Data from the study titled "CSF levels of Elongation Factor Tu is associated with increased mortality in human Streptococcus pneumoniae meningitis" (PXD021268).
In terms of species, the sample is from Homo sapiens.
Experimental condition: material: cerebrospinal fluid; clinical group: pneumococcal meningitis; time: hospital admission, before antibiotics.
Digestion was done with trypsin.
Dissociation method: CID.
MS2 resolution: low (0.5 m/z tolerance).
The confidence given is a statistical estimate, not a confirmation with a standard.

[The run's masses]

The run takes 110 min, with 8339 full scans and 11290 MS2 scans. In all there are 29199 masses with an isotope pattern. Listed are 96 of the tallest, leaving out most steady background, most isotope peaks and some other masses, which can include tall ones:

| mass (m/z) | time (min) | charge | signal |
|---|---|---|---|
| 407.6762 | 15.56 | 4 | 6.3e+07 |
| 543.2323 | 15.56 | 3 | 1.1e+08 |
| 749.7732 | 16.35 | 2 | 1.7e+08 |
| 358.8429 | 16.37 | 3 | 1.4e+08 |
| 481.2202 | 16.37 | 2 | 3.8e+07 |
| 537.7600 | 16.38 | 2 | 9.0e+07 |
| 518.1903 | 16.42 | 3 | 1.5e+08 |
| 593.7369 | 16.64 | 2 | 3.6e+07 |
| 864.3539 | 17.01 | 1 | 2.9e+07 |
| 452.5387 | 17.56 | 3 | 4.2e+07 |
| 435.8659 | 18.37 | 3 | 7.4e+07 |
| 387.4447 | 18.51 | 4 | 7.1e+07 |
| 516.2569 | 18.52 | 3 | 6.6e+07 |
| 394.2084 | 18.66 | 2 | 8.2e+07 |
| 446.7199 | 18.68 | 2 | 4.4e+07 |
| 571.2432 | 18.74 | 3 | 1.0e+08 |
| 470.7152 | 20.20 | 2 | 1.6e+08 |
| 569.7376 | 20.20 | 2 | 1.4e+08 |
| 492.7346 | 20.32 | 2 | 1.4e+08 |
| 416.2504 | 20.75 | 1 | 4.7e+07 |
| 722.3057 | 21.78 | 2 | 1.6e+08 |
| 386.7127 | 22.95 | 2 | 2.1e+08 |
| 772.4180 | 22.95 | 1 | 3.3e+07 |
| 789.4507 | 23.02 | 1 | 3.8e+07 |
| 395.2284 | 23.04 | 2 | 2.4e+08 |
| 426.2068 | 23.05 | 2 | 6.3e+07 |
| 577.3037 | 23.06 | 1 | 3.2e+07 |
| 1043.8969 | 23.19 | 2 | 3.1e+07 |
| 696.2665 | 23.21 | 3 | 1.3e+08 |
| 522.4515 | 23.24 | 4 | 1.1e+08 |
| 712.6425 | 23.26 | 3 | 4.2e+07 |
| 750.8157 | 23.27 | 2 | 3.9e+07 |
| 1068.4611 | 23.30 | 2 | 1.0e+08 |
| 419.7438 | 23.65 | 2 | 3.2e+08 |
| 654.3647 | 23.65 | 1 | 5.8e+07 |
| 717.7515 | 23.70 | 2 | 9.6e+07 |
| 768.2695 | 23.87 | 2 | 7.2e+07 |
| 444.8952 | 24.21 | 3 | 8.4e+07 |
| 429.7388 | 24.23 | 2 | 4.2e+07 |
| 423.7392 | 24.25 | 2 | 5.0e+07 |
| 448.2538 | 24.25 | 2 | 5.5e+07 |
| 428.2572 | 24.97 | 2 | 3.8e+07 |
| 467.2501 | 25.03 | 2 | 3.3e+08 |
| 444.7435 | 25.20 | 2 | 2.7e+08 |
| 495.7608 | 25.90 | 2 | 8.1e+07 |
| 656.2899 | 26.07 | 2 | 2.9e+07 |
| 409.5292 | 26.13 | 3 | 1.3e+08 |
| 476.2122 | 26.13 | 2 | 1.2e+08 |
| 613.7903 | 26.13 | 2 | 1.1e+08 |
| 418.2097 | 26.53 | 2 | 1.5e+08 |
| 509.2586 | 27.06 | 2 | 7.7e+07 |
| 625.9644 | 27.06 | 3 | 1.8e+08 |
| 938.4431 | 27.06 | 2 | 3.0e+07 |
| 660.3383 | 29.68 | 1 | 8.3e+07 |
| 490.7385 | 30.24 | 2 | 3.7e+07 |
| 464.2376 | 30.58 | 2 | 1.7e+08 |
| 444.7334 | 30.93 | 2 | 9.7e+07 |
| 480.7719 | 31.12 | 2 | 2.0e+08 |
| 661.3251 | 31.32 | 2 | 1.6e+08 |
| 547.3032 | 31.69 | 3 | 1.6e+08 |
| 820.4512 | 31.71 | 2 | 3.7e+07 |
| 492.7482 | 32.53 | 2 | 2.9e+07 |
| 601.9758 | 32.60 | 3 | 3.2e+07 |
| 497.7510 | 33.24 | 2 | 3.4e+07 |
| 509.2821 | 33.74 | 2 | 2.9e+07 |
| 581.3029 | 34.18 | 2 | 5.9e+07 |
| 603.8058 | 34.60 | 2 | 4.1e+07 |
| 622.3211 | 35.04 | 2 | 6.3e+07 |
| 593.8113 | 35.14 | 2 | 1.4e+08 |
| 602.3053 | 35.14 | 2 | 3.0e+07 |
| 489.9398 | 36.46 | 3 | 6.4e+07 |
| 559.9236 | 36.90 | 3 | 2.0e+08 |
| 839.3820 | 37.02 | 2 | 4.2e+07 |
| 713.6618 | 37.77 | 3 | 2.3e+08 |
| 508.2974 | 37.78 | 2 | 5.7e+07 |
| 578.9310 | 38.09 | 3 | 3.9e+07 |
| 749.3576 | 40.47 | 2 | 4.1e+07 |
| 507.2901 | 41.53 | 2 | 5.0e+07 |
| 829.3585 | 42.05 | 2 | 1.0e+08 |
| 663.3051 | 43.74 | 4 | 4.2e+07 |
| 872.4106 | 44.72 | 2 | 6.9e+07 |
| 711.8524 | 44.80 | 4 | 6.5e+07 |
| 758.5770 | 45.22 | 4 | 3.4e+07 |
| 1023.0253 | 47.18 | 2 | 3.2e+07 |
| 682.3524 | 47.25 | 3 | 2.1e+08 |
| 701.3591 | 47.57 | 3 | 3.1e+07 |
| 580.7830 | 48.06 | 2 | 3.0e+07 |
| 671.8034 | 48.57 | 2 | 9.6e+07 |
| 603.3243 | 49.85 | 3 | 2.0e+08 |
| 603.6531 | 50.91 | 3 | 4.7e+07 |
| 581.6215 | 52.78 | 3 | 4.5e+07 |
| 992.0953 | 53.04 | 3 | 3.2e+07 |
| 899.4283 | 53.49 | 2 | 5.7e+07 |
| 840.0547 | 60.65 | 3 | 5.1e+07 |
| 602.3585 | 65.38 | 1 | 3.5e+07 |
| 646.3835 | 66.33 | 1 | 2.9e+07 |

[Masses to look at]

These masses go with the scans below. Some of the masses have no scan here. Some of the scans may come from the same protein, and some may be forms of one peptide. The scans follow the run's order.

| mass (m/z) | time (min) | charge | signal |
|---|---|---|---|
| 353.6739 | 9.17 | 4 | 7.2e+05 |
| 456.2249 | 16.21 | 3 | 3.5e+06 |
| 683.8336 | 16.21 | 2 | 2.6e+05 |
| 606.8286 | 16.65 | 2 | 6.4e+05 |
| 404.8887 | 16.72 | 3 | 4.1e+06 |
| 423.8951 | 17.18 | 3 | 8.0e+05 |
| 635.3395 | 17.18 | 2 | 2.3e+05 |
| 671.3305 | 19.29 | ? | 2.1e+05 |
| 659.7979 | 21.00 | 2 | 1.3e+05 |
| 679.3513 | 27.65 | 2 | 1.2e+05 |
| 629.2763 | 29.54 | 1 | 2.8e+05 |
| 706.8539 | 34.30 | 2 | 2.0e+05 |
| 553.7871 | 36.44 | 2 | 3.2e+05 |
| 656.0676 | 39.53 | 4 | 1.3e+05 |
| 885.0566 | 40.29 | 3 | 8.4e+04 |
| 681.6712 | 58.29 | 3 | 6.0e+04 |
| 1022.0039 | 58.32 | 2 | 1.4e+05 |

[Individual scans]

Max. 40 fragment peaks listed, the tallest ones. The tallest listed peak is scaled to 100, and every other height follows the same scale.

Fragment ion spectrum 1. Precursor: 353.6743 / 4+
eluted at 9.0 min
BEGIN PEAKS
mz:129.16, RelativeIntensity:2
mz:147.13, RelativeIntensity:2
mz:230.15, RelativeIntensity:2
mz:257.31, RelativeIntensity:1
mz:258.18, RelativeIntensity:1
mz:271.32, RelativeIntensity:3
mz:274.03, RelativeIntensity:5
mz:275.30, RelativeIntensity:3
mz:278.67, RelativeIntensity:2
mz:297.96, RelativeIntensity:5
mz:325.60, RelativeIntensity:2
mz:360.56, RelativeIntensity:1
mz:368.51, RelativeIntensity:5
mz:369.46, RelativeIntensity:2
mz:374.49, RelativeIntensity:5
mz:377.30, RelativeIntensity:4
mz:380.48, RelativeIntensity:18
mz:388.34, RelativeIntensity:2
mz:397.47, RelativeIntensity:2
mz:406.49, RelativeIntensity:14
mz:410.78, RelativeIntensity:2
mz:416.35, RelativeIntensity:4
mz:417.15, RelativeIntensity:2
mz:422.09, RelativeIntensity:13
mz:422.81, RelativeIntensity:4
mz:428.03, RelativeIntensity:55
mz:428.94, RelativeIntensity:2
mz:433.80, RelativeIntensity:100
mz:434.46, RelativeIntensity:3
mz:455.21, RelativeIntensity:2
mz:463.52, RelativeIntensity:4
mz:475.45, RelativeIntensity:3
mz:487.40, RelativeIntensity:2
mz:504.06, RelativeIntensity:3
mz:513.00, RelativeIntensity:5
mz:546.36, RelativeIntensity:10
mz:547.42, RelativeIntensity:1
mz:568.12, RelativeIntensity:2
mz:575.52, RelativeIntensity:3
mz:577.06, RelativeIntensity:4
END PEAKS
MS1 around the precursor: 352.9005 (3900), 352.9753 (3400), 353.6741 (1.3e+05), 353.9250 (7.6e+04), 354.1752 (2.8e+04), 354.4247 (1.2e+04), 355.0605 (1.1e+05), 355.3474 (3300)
Interpretation: EEISSM[Oxidation]VLTKMK
Match confidence: 0.45
Not ruled out: EEISSMVLTKM[Oxidation]K 0.35
The doubt is over which residue is modified.
Source protein: Heat shock 70 kDa protein 1A (HSPA1A, P0DMV8) (or a close relative), if the peptide is right
Fragment assignments for the leading candidate:
ion	m/z
y7^2	433.80
y3	406.49
b5	546.36
y1-18	129.16
b5 M+1	547.42

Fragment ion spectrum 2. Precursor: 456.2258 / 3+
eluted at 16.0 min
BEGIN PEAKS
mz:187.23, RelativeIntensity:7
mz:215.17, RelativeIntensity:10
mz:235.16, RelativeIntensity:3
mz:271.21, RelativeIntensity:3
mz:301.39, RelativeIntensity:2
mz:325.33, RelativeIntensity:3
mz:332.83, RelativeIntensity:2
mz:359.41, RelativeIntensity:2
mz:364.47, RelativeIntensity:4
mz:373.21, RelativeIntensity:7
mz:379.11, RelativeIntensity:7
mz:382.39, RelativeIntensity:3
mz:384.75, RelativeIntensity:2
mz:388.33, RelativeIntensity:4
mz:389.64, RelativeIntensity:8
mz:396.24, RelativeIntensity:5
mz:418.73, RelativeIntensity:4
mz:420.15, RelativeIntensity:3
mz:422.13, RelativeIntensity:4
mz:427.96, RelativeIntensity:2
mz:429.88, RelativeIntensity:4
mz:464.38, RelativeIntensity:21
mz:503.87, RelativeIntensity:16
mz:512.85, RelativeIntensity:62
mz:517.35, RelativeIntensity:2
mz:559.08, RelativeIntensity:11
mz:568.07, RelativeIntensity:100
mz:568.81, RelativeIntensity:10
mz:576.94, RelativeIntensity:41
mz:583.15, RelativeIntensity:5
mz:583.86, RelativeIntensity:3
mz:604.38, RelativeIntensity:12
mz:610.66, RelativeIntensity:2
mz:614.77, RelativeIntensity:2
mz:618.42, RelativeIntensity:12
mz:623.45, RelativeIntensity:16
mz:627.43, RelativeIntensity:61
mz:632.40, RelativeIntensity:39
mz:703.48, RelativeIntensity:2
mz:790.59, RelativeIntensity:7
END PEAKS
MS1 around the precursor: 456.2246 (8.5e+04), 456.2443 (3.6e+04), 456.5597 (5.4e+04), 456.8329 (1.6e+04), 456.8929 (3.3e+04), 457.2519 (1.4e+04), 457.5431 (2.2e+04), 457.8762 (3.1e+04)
Interpretation: LTQPHSVSESPGK
Match confidence: 0.99
Source protein: Immunoglobulin lambda variable 6-57 (IGLV6-57, P01721)
Fragment assignments:
ion	m/z
y11-18^2	568.07
y10^2	512.85
y12^2	627.43
y11^2	576.94
y9^2	464.38
y10-18^2	503.87
y12-18^2	618.42
y6	604.38
b2	215.17
y8	790.59
y4	388.33
b3-18	325.33
b7^2	382.39
y5	517.35
y7	703.48
b6^2	332.83
y3	301.39

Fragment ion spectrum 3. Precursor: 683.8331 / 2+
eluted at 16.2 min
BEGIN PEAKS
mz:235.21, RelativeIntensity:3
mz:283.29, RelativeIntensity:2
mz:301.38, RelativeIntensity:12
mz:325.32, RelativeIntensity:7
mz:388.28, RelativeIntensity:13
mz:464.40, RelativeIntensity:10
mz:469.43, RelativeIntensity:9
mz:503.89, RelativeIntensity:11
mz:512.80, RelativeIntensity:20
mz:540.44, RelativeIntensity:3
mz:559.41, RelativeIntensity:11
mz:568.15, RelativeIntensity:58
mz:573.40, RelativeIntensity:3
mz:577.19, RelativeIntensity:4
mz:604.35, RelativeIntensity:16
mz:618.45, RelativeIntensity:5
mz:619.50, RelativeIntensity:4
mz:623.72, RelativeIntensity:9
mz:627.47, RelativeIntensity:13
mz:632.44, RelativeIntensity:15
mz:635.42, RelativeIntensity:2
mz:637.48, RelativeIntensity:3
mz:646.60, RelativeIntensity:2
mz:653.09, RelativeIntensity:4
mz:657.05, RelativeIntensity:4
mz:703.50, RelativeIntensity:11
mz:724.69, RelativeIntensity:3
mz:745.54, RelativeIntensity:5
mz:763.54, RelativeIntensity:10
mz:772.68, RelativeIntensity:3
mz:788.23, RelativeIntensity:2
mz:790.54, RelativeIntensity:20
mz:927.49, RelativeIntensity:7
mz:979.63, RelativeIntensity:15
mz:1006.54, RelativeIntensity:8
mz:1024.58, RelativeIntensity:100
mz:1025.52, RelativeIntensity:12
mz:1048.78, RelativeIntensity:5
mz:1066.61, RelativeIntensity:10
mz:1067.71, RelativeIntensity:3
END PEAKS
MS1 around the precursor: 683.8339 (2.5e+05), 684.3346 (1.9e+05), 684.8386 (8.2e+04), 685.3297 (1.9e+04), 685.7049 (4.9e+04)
Same neutral mass as scan 2, in a different charge state and at about the same time. Shared peaks include scan 2's y3, y4, y6, y7, y8, y9^2, y10^2 and y12^2.
Interpretation: LTQPHSVSESPGK
Match confidence: 0.99
Source protein: Immunoglobulin lambda variable 6-57 (IGLV6-57, P01721)
Fragment assignments:
ion	m/z
y10	1024.58
y11-18^2	568.15
y8	790.54
y10^2	512.80
y6	604.35
b9	979.63
y4	388.28
y12^2	627.47
y10 M+1	1025.52
y3	301.38
y7	703.50
y10-18^2	503.89
b5-18	559.41
b7	763.54
b10	1066.61
y9^2	464.40
y10-18	1006.54
b3-18	325.32
y9	927.49
y12-18^2	618.45
b7-18	745.54
b10 M+1	1067.71
y3-18	283.29

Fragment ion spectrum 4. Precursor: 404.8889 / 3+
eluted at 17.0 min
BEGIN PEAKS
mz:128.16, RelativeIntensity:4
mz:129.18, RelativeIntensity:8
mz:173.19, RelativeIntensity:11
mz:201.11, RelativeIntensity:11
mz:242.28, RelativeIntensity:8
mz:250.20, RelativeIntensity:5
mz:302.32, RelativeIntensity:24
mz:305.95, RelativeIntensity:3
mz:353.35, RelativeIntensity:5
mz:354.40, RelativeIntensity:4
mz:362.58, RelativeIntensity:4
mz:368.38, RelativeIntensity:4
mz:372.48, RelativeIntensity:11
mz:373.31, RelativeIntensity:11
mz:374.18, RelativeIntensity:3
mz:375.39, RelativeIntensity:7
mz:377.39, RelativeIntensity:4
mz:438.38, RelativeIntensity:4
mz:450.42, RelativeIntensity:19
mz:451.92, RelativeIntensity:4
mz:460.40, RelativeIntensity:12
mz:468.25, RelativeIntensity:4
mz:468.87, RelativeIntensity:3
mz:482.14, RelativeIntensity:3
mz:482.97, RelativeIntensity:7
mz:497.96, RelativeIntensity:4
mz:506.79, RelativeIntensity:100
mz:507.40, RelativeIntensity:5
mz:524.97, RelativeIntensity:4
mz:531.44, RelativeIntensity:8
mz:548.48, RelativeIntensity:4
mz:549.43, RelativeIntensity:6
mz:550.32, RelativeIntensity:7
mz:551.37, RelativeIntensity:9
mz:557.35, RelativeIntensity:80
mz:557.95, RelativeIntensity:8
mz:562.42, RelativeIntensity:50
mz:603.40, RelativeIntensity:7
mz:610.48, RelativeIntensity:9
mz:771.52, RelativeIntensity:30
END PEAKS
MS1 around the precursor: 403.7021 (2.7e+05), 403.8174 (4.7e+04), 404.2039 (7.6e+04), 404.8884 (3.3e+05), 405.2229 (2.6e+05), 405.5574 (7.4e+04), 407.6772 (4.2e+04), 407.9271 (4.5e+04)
Interpretation: VTIKPAPETEK
Match confidence: 0.99
Source protein: Complement C3 (C3, P01024)
Fragment assignments:
ion	m/z
y9^2	506.79
y10^2	557.35
y7	771.52
y5^2	302.32
y8^2	450.42
b9-18^2	460.40
b2	201.11
a2	173.19
b6	610.48
y1-18	129.18
y5	603.40
b6^2	305.95

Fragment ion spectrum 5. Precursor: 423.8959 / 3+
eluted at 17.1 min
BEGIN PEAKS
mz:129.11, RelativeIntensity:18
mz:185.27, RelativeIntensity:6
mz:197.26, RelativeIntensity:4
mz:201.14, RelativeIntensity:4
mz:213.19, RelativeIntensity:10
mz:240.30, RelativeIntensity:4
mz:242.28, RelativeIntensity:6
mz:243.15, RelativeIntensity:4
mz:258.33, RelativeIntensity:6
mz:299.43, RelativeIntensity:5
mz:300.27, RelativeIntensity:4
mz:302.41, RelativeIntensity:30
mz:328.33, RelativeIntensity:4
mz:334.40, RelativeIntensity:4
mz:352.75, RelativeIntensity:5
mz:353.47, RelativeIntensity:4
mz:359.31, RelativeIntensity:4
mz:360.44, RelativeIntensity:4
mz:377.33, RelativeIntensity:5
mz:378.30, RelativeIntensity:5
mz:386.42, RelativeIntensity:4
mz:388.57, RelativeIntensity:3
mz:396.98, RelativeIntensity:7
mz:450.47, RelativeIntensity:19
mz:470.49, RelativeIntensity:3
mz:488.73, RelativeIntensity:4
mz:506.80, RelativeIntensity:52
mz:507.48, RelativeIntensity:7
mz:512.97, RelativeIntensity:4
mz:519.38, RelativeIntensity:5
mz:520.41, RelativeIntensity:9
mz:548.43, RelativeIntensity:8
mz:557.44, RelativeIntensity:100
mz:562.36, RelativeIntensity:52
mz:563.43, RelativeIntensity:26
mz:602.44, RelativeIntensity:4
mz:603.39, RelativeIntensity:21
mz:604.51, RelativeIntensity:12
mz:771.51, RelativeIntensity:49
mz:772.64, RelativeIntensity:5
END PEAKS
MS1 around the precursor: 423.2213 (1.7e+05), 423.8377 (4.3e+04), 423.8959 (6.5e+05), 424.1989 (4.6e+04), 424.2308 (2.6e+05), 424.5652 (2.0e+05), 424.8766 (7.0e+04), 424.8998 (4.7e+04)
Relative to scan 4, this peptide measures about 57.02 Da heavier. Recurring here: scan 4's y5, y5^2, y7, y8^2, y9^2 and y10^2. Shifted by that mass, divided by the ion's charge: that scan's b6^2 to 334.40.
Interpretation: [Carbamidomethyl]-VTIKPAPETEK
Match confidence: 0.85
Source protein: Complement C3 (C3, P01024)
Fragment assignments:
ion	m/z
y10^2	557.44
b10^2	562.36
y9^2	506.80
y7	771.51
y5^2	302.41
y5	603.39
y8^2	450.47
a1 or y1-18	129.11
y7 M+1	772.64
y3	377.33
y7^2	386.42
b6^2	334.40
y3-18	359.31
b2-18	240.30

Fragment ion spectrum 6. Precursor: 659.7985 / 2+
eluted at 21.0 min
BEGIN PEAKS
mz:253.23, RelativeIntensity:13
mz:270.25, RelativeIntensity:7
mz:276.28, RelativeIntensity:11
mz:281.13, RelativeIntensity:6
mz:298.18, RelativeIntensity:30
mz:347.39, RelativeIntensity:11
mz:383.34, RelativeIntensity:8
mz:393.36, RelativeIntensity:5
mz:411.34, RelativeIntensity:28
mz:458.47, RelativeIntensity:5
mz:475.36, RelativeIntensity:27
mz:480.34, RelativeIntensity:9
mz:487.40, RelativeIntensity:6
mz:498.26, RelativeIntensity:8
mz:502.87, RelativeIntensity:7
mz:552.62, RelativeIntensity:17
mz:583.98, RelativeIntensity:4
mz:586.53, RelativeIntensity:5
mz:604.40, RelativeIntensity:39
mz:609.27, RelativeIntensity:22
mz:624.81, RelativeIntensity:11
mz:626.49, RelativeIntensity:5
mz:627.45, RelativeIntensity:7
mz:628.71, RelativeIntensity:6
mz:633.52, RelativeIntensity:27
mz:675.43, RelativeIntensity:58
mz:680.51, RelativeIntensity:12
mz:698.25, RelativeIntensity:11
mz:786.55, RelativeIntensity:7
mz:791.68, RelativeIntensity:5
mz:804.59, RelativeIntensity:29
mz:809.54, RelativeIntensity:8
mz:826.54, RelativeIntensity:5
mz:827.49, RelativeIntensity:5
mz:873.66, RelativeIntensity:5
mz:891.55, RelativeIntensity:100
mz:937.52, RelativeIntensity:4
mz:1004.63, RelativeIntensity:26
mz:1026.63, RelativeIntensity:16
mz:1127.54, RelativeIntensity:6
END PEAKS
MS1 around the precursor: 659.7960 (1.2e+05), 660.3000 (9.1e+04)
Interpretation: QE[Carbamidomethyl]LSEAEQATR
Match confidence: 0.60
Not ruled out: [Carbamidomethyl]-QELSEAEQATR 0.15
The doubt is over which residue is modified.
Source protein: Complement C3 (C3, P01024), if the peptide is right
Fragment assignments for the leading candidate:
ion	m/z
y8	891.55
y6	675.43
y5	604.40
b2-17	298.18
y7	804.59
b3-17	411.34
y4	475.36
y9	1004.63
b9-17	1026.63
y3	347.39
y2	276.28
b4-17	498.26
y9^2	502.87
y7-18	786.55
b5-17	627.45
a4	487.40
b10-17	1127.54
b7-18	826.54
y4-17	458.47
y5-18	586.53
b5-18	626.49

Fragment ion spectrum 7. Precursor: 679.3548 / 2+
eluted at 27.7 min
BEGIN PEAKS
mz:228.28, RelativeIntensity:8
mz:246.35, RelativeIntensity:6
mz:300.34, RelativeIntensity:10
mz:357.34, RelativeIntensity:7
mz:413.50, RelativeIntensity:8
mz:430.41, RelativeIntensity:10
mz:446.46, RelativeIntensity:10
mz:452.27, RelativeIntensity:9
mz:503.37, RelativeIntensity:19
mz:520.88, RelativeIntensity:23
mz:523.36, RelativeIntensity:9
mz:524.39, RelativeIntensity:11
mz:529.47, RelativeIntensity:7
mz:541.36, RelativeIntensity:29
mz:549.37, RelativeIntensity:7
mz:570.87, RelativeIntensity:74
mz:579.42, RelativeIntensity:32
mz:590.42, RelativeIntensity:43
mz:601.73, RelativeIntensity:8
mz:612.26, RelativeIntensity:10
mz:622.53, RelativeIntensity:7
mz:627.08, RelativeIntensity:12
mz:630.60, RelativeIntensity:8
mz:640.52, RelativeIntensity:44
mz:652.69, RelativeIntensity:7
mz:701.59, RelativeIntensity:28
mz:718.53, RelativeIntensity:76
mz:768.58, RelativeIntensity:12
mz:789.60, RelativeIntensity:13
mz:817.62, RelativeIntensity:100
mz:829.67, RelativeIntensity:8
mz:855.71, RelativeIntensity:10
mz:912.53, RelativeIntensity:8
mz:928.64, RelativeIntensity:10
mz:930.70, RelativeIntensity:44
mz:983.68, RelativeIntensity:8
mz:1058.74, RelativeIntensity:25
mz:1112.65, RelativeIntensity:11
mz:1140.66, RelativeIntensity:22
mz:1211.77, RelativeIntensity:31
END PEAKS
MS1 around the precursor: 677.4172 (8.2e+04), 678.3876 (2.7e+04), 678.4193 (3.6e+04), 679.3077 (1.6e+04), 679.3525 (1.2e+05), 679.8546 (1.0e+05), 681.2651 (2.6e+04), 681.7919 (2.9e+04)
Interpretation: AEVQLVQSGAEVK
Match confidence: 0.99
Source protein: Immunoglobulin heavy variable 5-51 (IGHV5-51, A0A0C4DH38) (or a close relative)
Fragment assignments:
ion	m/z
y8	817.62
y7	718.53
y9	930.70
b6	640.52
y6	590.42
y11^2	579.42
b12	1211.77
b5	541.36
y10	1058.74
y5	503.37
b7	768.58
b5-17	524.39
b11	1112.65
y4	446.46
b8	855.71
b3	300.34
b5-18	523.36
b10	983.68
b9	912.53
y2-18	228.28
b6-18	622.53
y3-18	357.34
y2	246.35

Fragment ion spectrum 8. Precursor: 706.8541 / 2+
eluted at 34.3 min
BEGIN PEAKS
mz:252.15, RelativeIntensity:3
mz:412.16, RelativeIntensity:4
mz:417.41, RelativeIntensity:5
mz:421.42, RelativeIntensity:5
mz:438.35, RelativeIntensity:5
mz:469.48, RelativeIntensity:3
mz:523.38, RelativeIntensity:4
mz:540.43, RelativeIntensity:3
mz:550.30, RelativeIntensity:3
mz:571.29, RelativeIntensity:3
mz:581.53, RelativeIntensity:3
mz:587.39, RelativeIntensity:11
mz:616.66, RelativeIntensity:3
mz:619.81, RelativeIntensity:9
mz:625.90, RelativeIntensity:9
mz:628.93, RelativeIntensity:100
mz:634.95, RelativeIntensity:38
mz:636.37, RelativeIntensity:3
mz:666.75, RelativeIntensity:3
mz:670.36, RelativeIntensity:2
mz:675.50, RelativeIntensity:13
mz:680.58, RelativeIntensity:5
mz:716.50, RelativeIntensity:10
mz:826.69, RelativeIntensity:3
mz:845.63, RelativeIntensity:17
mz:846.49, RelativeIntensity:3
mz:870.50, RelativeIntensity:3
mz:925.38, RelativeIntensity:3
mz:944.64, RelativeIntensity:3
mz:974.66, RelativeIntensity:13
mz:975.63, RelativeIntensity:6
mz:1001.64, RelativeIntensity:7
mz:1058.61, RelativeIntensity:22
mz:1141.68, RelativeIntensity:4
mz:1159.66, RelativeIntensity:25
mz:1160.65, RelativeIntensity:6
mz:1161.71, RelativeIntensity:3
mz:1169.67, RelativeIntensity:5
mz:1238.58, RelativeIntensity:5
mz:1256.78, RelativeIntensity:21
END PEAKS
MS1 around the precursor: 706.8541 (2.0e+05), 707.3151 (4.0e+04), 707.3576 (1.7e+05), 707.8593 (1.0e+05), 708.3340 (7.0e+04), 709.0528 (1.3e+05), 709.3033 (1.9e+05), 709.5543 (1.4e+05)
Interpretation: [Carbamidomethyl]-VPTGGVEEGLLER
Match confidence: 0.80
Source protein: Immunoglobulin delta heavy chain (P0DOX3) (or a close relative), if the peptide is right
Fragment assignments:
ion	m/z
y12^2	628.93
y11	1159.66
y10	1058.61
y12	1256.78
y7	845.63
y5	587.39
y6	716.50
y12-18^2	619.81
y9	1001.64
y11 M+1	1160.65
y3	417.41
y11-18	1141.68
b4	412.16
y7 M+1	846.49
a6	540.43
b5	469.48
b6-18	550.30
y8	944.64
b8	826.69

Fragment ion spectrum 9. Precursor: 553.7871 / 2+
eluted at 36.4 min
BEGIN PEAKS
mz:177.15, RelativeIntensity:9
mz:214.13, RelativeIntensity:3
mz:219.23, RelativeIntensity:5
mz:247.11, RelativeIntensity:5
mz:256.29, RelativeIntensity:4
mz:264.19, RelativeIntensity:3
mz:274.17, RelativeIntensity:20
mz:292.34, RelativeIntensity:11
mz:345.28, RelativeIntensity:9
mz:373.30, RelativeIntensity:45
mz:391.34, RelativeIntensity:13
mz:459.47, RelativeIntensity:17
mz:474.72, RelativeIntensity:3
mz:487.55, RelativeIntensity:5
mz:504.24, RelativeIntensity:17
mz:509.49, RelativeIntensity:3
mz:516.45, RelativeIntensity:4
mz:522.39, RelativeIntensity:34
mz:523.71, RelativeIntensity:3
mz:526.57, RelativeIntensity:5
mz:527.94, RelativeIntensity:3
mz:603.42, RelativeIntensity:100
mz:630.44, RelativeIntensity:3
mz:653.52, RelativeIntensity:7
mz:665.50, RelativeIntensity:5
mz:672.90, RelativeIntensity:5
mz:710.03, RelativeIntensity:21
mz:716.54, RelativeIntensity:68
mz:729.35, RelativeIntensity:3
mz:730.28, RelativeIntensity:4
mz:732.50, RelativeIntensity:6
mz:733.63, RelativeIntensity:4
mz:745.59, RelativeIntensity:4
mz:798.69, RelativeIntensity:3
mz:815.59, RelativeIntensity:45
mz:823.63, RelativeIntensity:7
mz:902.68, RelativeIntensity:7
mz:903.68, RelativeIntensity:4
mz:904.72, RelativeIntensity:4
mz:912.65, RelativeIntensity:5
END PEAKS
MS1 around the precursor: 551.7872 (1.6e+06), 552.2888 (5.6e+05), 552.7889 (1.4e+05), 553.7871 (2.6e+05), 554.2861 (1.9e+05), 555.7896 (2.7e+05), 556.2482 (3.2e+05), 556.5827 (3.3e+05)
Interpretation: [Carbamidomethyl]-FSVLGSGLNR
Match confidence: 0.80
Source protein: Immunoglobulin lambda variable 9-49 (IGLV9-49, A0A0B4J1Y8), if the peptide is right
Fragment assignments:
ion	m/z
y6	603.42
y7	716.54
b3-18	373.30
y8	815.59
b2-18	274.17
y4	459.47
b4	504.24
b3	391.34
b2	292.34
a1	177.15
y9	902.68
y9 M+1	903.68
a2	264.19
b6-18	630.44

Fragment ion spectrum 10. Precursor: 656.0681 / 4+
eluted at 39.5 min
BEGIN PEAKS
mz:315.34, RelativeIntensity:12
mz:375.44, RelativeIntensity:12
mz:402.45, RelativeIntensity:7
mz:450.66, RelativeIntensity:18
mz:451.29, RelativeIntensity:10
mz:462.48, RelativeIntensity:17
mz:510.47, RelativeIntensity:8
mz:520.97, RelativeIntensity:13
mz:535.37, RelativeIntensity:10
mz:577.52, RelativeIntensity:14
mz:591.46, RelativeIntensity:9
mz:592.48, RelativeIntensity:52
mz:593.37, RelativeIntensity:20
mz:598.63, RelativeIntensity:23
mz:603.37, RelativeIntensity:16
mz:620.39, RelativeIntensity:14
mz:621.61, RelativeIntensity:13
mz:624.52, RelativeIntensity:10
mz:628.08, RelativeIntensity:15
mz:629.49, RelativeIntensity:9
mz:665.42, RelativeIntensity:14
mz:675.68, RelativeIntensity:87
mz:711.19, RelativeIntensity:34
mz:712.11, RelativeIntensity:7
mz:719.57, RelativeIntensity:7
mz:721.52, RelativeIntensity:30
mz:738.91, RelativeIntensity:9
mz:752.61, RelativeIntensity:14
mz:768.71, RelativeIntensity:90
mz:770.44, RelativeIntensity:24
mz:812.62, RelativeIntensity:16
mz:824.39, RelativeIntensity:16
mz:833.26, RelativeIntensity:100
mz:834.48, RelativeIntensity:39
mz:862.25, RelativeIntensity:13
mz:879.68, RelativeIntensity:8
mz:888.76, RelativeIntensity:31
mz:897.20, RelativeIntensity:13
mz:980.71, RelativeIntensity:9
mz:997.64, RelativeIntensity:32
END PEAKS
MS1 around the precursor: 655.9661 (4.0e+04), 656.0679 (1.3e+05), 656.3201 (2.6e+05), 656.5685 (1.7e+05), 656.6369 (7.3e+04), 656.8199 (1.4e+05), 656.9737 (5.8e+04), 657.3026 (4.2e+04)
Interpretation: [Carbamidomethyl]-QKPDGVFQEDAPVIHQEMIGGLR
Match confidence: 0.20
Not ruled out: QKPD[Carbamidomethyl]GVFQEDAPVIHQEMIGGLR 0.10; QK[Carbamidomethyl]PDGVFQEDAPVIHQEMIGGLR 0.05
The doubt is over which residue is modified.
Source protein: Complement C3 (C3, P01024), if the peptide is right
Fragment assignments for the leading candidate:
ion	m/z
y15^2	833.26
y14^2	768.71
y12^2	675.68
y13^2	711.19
y21^3	770.44
y16^3	598.63
y12^3	450.66
b6-17	665.42
y10^2	577.52
y9^2	520.97
y16^2	897.20
y4	402.45

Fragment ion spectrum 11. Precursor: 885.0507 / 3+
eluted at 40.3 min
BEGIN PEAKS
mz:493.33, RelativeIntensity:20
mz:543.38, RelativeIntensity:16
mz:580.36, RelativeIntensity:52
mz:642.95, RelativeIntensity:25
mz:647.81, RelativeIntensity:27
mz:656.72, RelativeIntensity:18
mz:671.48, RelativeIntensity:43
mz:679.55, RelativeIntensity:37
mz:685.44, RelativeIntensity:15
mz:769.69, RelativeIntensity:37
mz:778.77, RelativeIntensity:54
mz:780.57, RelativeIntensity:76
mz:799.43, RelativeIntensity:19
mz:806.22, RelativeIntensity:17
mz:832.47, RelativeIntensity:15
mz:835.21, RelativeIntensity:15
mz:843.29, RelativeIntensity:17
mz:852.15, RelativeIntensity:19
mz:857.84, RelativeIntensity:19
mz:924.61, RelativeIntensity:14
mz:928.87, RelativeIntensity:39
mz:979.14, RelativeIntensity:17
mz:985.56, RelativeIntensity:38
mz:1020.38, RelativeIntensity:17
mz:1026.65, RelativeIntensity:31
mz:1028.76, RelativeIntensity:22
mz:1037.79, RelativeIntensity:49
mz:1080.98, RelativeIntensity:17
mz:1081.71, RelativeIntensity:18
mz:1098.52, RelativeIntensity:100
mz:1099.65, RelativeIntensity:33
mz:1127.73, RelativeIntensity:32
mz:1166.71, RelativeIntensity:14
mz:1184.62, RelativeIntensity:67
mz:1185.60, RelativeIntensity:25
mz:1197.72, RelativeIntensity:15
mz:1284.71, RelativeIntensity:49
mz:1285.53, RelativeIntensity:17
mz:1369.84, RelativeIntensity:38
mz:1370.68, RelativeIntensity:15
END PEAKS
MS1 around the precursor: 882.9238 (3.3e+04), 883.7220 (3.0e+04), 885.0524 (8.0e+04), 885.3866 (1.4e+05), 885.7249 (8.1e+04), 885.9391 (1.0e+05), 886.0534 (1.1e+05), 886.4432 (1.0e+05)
Interpretation: ETVQIINKEEQGFDFSFQDNSR, carrying a sodium ion in place of a proton (+21.982 Da) at an undetermined site
Match confidence: 0.40
Source protein: Hydrocephalus-inducing protein homolog (HYDIN, Q4G0P3), if the peptide is right
Fragment assignments:
ion	m/z
y18^2	1098.52
b7-18	780.57
b10	1184.62
y10	1284.71
y11^2	671.48
y15^2	928.87
y16^2	985.56
b12	1369.84
y10^2	642.95
b10 M+1	1185.60
y10 M+1	1285.53
a5	543.38
b12^2	685.44
b12 M+1	1370.68
b10-18	1166.71

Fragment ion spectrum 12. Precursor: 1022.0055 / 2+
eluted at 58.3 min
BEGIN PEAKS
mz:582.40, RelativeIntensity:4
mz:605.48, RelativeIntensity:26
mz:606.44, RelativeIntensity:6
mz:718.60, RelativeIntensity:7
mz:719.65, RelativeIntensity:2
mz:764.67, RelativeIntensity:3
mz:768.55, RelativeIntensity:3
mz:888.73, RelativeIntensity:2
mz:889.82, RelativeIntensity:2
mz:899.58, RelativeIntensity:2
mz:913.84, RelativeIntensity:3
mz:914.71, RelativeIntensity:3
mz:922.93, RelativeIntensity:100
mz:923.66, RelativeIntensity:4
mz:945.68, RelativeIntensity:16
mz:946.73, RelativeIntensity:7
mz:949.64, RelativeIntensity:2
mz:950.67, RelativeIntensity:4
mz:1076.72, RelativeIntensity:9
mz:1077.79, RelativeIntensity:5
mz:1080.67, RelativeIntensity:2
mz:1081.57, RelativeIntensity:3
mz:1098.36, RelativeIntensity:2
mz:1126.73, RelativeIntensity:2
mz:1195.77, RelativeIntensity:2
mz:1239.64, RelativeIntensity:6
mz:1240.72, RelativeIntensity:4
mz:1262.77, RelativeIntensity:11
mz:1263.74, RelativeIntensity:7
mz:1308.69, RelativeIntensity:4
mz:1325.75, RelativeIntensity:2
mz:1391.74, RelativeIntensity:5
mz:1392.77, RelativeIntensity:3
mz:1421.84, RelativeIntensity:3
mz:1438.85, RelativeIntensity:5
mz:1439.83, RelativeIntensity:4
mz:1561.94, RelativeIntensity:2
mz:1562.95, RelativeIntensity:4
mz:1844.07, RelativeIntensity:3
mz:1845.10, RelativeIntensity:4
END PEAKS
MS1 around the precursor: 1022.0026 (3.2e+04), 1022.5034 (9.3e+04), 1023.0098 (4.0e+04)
Interpretation: QAPGQGLEWMGGIIPIFGTA
Match confidence: 0.90
Source protein: Immunoglobulin heavy variable 1-69 (IGHV1-69, P01742) (or a close relative)
Fragment assignments:
ion	m/z
y6	605.48
y10	945.68
y12	1262.77
y11	1076.72
y7	718.60
y10 M+1	946.73
y12 M+1	1263.74
y6 M+1	606.44
b14	1438.85
y11 M+1	1077.79
y13	1391.74
b14 M+1	1439.83
b13-17	1308.69
b9-17	950.67
b14-17	1421.84
b10-17	1081.57
y13 M+1	1392.77
y18	1844.07
y9	888.73
y7 M+1	719.65
b13	1325.75
y15	1561.94
b9-18	949.64
b10-18	1080.67

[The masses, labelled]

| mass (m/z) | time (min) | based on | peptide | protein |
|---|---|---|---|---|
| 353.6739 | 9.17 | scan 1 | EEISSM[Oxidation]VLTKMK (only a guess) | HSPA1A (or a close relative), if the peptide is right |
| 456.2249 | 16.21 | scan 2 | LTQPHSVSESPGK | IGLV6-57 |
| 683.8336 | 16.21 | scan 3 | LTQPHSVSESPGK | IGLV6-57 |
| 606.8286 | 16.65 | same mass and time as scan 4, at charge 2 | VTIKPAPETEK | C3 |
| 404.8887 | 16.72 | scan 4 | VTIKPAPETEK | C3 |
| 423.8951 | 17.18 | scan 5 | [Carbamidomethyl]-VTIKPAPETEK | C3 |
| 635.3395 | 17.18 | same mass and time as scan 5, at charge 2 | [Carbamidomethyl]-VTIKPAPETEK | C3 |
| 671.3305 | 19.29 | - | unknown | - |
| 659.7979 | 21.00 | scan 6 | QE[Carbamidomethyl]LSEAEQATR (uncertain) | C3, if the peptide is right |
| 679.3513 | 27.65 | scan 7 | AEVQLVQSGAEVK | IGHV5-51 (or a close relative) |
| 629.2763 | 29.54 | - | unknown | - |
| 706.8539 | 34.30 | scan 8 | [Carbamidomethyl]-VPTGGVEEGLLER (uncertain) | Immunoglobulin delta heavy chain (P0DOX3) (or a close relative), if the peptide is right |
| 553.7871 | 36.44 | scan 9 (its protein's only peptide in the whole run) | [Carbamidomethyl]-FSVLGSGLNR (uncertain) | IGLV9-49, if the peptide is right (rests on one peptide) |
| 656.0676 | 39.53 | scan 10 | [Carbamidomethyl]-QKPDGVFQEDAPVIHQEMIGGLR (only a guess) | C3, if the peptide is right |
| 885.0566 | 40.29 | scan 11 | ETVQIINKEEQGFDFSFQDNSR with a sodium ion in place of a proton (+21.982 Da) (unlocalised) (only a guess) | HYDIN, if the peptide is right |
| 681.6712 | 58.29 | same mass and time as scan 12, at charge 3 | QAPGQGLEWMGGIIPIFGTA | IGHV1-69 (or a close relative) |
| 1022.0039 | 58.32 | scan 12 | QAPGQGLEWMGGIIPIFGTA | IGHV1-69 (or a close relative) |